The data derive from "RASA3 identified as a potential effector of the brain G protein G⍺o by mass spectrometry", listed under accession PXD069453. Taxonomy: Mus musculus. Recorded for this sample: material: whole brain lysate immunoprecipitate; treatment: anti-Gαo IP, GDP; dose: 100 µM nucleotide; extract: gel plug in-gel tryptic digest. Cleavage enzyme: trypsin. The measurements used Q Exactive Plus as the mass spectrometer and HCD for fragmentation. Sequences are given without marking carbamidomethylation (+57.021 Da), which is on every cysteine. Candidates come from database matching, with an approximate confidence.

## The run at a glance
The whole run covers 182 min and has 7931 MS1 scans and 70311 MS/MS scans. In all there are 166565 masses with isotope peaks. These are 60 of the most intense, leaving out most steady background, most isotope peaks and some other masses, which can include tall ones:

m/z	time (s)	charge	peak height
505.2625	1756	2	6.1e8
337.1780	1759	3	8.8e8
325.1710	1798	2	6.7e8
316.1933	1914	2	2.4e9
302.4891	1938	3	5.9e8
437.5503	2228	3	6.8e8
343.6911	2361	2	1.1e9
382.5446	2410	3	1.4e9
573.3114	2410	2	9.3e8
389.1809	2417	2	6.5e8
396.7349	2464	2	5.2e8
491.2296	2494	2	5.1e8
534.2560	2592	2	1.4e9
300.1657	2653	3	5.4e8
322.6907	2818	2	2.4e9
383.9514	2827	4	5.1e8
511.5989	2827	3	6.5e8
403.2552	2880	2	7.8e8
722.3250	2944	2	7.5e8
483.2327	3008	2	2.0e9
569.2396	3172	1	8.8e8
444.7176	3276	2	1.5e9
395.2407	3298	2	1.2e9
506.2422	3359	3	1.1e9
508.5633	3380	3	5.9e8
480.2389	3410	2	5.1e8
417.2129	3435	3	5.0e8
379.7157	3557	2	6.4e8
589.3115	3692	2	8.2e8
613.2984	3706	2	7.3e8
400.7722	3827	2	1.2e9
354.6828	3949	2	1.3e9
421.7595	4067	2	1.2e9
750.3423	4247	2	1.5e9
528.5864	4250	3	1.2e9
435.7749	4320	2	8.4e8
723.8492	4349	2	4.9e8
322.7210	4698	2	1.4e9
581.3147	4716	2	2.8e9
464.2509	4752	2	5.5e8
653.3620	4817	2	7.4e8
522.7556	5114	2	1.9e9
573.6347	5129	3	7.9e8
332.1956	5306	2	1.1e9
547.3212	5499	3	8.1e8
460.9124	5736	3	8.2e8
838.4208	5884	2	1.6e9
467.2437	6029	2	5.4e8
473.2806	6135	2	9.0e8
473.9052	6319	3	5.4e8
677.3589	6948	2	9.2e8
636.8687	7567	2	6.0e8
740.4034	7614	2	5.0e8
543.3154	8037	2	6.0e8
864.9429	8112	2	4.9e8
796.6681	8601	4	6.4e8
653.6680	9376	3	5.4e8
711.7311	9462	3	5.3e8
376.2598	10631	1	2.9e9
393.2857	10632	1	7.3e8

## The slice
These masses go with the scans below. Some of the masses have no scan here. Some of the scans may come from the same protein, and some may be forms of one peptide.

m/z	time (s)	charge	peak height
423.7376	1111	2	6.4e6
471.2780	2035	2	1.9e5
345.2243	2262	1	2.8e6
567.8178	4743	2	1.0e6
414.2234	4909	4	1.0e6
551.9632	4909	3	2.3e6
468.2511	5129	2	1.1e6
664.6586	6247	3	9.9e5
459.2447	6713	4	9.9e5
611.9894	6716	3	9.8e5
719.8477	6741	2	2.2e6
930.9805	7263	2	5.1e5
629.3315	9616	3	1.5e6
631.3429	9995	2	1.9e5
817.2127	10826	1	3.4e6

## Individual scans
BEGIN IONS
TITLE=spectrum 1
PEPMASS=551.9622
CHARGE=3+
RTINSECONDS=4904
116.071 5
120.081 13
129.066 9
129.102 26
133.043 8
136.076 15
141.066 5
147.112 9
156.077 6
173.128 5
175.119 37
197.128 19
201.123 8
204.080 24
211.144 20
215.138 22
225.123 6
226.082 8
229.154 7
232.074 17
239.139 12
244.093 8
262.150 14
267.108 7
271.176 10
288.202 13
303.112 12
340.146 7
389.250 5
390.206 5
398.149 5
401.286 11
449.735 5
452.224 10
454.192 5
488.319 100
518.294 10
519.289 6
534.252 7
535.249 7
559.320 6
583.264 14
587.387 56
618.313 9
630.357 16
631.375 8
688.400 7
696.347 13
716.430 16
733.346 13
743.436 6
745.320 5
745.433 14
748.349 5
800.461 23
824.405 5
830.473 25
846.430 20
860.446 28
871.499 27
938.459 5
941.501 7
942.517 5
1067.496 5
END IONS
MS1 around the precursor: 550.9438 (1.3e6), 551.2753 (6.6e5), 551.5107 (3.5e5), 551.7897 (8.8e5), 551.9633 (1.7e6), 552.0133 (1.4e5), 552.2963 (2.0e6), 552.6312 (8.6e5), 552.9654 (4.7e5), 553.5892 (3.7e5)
Best match: GKEHMIQNEVSILR
Estimated probability: 0.99
Peak assignments:
ion	m/z
y1	175.12
y2	288.20
y3	401.29
y4	488.32
y5	587.39
y6	716.43
y7	830.47
b4	452.22
b5	583.26
b6	696.35
b7	824.41
b8	938.46
b9	1067.50
b9++	534.25
y2-NH3	271.18
y8-NH3	941.50
internal-EHM	398.15

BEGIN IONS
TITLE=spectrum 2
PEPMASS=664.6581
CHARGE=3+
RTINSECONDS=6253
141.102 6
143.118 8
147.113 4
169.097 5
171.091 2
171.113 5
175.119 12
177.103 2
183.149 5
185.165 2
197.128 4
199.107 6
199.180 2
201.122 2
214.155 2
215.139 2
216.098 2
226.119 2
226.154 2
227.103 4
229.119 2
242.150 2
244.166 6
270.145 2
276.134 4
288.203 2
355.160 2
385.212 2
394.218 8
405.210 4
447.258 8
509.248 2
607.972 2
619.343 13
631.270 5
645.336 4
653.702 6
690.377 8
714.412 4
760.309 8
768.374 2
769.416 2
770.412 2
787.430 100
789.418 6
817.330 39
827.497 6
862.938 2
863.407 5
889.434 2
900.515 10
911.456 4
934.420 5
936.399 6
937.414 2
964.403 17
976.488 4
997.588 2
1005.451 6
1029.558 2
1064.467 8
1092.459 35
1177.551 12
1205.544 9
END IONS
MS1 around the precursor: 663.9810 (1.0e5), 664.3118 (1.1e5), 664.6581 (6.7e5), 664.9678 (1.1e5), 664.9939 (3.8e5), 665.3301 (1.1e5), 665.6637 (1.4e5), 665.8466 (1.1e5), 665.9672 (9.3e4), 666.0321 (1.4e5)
Best match: REESEEGFQIPATITER
Estimated probability: 0.99
Peak assignments:
ion	m/z
y1	175.12
y3	405.21
y5	619.34
y6	690.38
y7	787.43
y7++	394.22
y8	900.52
b5	631.27
b6	760.31
b7	817.33
b8	964.40
b9	1092.46
b10	1205.54
y7-H2O	769.42
y7-NH3	770.41
y7-H2O++	385.21
a8	936.40
a9	1064.47
a10	1177.55
internal-PA-CO	141.10
internal-PA	169.10
internal-TI-H2O	197.13
internal-QI-CO	214.16
internal-TI	215.14
internal-QI	242.15
internal-PAT	270.15
internal-FQ	276.13

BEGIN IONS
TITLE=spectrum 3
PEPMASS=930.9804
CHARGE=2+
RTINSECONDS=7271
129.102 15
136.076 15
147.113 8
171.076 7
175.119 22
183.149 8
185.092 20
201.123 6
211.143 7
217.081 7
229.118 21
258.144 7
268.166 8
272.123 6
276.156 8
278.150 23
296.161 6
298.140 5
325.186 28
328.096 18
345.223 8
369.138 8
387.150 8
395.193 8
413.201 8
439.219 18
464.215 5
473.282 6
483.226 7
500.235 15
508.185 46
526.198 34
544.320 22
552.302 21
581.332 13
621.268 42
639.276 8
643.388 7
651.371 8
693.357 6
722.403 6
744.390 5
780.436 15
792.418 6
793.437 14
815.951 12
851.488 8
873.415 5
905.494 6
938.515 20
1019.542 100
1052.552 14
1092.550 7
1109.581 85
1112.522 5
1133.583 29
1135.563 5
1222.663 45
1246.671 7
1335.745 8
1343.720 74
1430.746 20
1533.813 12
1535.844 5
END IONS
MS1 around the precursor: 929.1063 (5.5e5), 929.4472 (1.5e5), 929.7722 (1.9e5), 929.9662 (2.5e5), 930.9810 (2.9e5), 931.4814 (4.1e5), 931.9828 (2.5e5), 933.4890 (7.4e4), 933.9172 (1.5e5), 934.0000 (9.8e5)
Best match: IDTTSPLNPEAAVLYEK
Estimated probability: 0.99
Peak assignments:
ion	m/z
y1	147.11
y2	276.16
y3	439.22
y4	552.30
y5	651.37
y6	722.40
y7	793.44
y9	1019.54
y10	1133.58
y11	1246.67
y12	1343.72
y13	1430.75
b2	229.12
y1-H2O	129.10
y2-H2O	258.14
b4-H2O	413.20
b5-H2O	500.24
a2	201.12
internal-EAA	272.12
internal-PEA	298.14
internal-PLN	325.19
internal-PEAAVL	581.33
imm. Y	136.08

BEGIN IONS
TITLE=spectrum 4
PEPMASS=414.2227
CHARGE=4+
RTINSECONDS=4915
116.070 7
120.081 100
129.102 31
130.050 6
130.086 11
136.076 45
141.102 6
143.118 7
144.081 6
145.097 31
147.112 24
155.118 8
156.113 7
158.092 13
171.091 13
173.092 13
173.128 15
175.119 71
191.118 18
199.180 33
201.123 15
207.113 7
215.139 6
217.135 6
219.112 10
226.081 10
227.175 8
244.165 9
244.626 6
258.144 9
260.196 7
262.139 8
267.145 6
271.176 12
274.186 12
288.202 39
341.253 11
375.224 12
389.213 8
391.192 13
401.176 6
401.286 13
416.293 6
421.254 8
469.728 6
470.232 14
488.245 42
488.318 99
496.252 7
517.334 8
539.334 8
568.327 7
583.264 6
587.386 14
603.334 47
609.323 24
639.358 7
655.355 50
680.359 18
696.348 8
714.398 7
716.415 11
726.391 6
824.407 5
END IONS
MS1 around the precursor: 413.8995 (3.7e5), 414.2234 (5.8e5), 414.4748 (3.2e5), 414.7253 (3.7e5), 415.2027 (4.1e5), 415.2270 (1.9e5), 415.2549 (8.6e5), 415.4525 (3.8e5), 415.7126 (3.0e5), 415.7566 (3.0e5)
Same neutral mass as scan 1, at another charge and at about the same time. Recurring here: scan 1's b5, b6, b7, y1, y2, y3, y4 and y5.
Best match: GKEHMIQNEVSILR
Estimated probability: 0.99
Peak assignments:
ion	m/z
y1	175.12
y2	288.20
y3	401.29
y4	488.32
y5	587.39
b5	583.26
b6	696.35
b7	824.41
b8++	469.73
y1-NH3	158.09
y2-NH3	271.18

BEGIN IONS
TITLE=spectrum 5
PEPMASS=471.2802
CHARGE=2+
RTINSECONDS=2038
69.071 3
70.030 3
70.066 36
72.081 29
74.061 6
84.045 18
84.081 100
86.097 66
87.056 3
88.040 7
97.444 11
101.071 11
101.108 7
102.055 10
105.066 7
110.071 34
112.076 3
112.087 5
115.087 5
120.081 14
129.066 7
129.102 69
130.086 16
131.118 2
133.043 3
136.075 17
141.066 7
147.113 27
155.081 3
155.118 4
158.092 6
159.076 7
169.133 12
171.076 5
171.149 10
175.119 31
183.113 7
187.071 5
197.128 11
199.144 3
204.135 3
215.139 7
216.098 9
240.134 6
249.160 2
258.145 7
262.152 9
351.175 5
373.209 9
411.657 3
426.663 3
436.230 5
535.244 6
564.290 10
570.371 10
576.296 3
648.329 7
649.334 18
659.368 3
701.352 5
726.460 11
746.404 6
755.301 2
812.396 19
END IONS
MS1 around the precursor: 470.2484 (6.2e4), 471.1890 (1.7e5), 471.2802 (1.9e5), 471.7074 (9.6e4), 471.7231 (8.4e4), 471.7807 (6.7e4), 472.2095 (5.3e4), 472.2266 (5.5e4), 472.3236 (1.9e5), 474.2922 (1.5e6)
Best match: unassigned

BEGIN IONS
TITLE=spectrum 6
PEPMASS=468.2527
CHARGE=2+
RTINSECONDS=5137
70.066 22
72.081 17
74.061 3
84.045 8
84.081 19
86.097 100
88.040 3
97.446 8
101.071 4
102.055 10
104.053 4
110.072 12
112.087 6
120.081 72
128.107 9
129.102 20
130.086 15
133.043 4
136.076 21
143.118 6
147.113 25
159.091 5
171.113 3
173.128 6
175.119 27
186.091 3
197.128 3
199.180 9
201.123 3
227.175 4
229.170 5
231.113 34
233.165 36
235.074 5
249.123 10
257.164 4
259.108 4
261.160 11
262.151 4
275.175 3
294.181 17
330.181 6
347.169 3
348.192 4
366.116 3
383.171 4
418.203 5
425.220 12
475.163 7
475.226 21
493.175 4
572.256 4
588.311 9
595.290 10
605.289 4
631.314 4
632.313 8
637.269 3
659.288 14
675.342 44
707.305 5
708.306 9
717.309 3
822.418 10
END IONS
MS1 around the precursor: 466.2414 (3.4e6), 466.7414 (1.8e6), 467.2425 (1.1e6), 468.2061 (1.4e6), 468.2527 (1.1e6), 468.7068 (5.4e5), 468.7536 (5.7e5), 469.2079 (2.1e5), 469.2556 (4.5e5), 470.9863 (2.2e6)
Best match: LFSLGAGDR
Estimated probability: 0.99
Peak assignments:
ion	m/z
y1	175.12
y3	347.17
y4	418.20
y5	475.23
y6	588.31
y7	675.34
y8	822.42
b2	261.16
b3	348.19
b3-H2O	330.18
a2	233.17
internal-LG-CO	143.12
internal-LG	171.11
internal-SL-CO	173.13
internal-SL	201.12
imm. L/I	86.10
imm. D	88.04
imm. R-NH3	112.09
imm. F	120.08

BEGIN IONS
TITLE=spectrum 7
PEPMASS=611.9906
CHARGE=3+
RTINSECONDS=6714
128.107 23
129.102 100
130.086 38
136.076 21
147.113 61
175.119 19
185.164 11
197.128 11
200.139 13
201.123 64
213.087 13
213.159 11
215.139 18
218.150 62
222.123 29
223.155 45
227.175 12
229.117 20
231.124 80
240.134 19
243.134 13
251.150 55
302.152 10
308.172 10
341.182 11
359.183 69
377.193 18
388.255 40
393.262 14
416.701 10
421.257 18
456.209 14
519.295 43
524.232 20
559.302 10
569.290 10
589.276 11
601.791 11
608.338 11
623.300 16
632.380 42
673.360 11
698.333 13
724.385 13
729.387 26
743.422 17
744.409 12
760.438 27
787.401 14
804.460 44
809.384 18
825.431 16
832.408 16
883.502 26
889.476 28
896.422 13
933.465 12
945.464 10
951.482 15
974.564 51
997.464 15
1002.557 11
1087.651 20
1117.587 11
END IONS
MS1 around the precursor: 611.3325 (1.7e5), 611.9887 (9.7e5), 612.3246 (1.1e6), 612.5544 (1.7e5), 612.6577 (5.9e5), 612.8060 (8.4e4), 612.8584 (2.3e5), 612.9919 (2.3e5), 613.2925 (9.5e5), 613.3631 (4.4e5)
Best match: (pyro)-QKHPDKDLEQLMGIAK
Estimated probability: 0.99
Peak assignments:
ion	m/z
y1	147.11
y2	218.15
y4	388.26
y5	519.30
y6	632.38
y7	760.44
y8	889.48
y9	1002.56
y10	1117.59
y10++	559.30
y13++	729.39
b2	240.13
b3	377.19
b5	589.28
b6++	359.18
b7++	416.70
b10++	601.79
y1-H2O	129.10
y1-NH3	130.09
y2-H2O	200.14
y2-NH3	201.12
b2-H2O	222.12
internal-PD	213.09
internal-LE-CO	215.14
internal-DL	229.12
internal-LE	243.13
internal-LMG	302.15
internal-PDK	341.18
internal-PDKD	456.21
internal-PDKDL	569.29
internal-PDKDLE	698.33
Apparently also in the isolation window: HLGLPVFNTVK/2 at m/z 612.86, with b2 251.15, b3 308.17, b4 421.26, y5 608.34, y7 804.46, y9 974.56, y10 1087.65

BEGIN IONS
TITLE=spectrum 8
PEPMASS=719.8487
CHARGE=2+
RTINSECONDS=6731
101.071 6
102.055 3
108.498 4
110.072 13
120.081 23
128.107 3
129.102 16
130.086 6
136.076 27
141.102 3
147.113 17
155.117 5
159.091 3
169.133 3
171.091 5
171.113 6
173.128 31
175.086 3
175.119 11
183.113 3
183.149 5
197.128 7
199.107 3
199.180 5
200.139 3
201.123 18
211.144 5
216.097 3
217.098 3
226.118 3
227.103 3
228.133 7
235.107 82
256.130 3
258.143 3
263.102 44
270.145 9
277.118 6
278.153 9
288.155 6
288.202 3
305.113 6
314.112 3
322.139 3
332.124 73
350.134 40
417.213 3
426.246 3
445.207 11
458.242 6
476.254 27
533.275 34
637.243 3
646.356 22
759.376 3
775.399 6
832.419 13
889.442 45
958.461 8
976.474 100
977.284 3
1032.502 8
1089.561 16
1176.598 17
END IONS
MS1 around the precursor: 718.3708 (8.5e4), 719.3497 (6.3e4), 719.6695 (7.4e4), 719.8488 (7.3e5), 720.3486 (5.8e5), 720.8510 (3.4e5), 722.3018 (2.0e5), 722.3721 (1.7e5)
Best match: DFSISGGELGPTMK
Estimated probability: 0.99
Peak assignments:
ion	m/z
y1	147.11
y2	278.15
y4	476.25
y5	533.28
y6	646.36
y7	775.40
y8	832.42
y9	889.44
y10	976.47
y11	1089.56
y12	1176.60
b2	263.10
b3	350.13
y1-H2O	129.10
y1-NH3	130.09
y4-H2O	458.24
y10-H2O	958.46
b3-H2O	332.12
b4-H2O	445.21
a2	235.11
a3	322.14
internal-LG	171.11
internal-SI-CO	173.13
internal-SI-H2O	183.11
internal-PT	199.11
internal-SI	201.12
internal-GPT	256.13
internal-ISG	258.14
internal-SIS-H2O	270.15
internal-SIS	288.16
imm. E	102.06
imm. F	120.08

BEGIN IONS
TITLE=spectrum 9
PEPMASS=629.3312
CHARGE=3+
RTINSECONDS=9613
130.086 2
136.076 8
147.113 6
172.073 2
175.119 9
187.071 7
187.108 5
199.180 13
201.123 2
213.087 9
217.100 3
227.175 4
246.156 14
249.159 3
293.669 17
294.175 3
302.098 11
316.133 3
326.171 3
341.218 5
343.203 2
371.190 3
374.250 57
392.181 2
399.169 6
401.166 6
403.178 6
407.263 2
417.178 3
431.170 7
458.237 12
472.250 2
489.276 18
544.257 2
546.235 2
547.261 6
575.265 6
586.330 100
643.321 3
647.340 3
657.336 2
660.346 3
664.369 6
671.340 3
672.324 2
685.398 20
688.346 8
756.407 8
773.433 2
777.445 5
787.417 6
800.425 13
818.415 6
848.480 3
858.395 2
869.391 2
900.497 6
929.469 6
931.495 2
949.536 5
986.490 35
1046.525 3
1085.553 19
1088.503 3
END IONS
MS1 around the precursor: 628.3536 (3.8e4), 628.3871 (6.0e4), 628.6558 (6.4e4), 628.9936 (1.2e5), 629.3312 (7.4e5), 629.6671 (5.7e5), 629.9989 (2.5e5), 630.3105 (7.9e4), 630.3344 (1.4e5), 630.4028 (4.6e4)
Best match: no reliable match

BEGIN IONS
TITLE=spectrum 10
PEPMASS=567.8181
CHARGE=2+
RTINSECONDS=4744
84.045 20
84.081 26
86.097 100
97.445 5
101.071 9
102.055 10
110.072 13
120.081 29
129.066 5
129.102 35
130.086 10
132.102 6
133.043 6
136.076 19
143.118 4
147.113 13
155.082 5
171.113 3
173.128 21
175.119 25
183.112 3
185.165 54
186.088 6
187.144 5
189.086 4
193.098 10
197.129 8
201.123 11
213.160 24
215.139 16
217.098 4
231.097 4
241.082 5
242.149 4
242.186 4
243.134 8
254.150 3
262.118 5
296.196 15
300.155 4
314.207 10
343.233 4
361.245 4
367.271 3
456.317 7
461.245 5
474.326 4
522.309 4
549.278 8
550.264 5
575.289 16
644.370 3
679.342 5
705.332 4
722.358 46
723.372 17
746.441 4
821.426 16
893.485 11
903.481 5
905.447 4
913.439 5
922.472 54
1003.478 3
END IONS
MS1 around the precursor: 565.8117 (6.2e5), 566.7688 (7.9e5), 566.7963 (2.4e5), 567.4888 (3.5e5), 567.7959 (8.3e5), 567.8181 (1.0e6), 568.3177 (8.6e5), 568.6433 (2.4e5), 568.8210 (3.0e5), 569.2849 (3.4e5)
Best match: VITVFNSAQR
Estimated probability: 0.99
Peak assignments:
ion	m/z
y1	175.12
y4	461.25
y5	575.29
y6	722.36
y7	821.43
y8	922.47
b2	213.16
b3	314.21
y6-NH3	705.33
y8-NH3	905.45
b3-H2O	296.20
a2	185.17
internal-TV-CO	173.13
internal-TV-H2O	183.11
internal-IT-CO	187.14
internal-IT-H2O	197.13
internal-TV	201.12
internal-IT	215.14
internal-FN	262.12
imm. Q-NH3	84.05
imm. L/I	86.10
imm. Q	101.07
imm. F	120.08

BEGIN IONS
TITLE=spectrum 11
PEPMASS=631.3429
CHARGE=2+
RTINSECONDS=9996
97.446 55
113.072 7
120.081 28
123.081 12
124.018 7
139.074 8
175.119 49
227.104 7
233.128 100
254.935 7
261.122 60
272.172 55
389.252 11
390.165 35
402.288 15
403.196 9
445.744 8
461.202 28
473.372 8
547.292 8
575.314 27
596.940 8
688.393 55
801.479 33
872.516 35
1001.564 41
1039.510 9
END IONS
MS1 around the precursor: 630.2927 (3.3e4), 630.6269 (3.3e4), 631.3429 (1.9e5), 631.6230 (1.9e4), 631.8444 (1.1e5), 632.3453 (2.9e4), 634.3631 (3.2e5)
Best match: (+26)-SFEALLADLTR
Estimated probability: 0.70
Peak assignments:
ion	m/z
y1	175.12
y3	389.25
y5	575.31
y6	688.39
y7	801.48
y8	872.52
y9	1001.56
b2	261.12
b3	390.17
b4	461.20
a2	233.13
imm. F	120.08

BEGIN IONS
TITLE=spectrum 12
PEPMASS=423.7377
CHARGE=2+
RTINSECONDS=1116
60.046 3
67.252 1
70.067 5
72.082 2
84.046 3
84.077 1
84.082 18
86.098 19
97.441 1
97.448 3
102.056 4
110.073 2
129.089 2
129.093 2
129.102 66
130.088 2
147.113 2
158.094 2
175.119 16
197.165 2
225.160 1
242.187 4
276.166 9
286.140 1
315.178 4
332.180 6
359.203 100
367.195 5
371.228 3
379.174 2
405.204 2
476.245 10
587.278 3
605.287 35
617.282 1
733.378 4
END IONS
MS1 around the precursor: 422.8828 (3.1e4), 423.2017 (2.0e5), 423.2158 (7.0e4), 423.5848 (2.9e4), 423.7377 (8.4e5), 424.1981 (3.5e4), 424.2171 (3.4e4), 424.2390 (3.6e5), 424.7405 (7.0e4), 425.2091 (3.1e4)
Best match: LKEAETR
Estimated probability: 0.99
Peak assignments:
ion	m/z
y1	175.12
y2	276.17
y3	405.20
y4	476.25
y5	605.29
y6	733.38
y6++	367.20
b2	242.19
b3	371.23
y1-NH3	158.09
y5-H2O	587.28
b2-NH3	225.16
imm. L/I	86.10
imm. E	102.06

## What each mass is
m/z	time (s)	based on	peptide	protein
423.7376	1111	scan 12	LKEAETR	Tpm1 (or a close relative)
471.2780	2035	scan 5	no label	-
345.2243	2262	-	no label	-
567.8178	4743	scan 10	VITVFNSAQR	Sbf2
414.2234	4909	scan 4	GKEHMIQNEVSILR	Dclk1
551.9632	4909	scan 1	GKEHMIQNEVSILR	Dclk1
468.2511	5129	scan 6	LFSLGAGDR	Sbf2
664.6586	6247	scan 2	REESEEGFQIPATITER	Dclk1
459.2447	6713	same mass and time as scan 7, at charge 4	(pyro)-QKHPDKDLEQLMGIAK	Slc8a2
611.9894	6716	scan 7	(pyro)-QKHPDKDLEQLMGIAK	Slc8a2
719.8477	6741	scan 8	DFSISGGELGPTMK	Acsbg1
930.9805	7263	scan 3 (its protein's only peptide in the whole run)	IDTTSPLNPEAAVLYEK	Aktip (rests on one peptide)
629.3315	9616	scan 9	no label	-
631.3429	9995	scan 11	(+26)-SFEALLADLTR (uncertain)	Dclk1, if the peptide is right
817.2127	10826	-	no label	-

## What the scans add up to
- Scans 1, 2 and 4: 2 peptides of Serine/threonine-protein kinase DCLK1 (Dclk1, Q9JLM8). These scans cover residues 389-405 and 444-457 of its 756 residues. Scan 11 may belong here too.
- Scans 6 and 10: 2 peptides of Myotubularin-related protein 13 (Sbf2, E9PXF8). These scans cover residues 173-181 and 540-549 of its 1872 residues.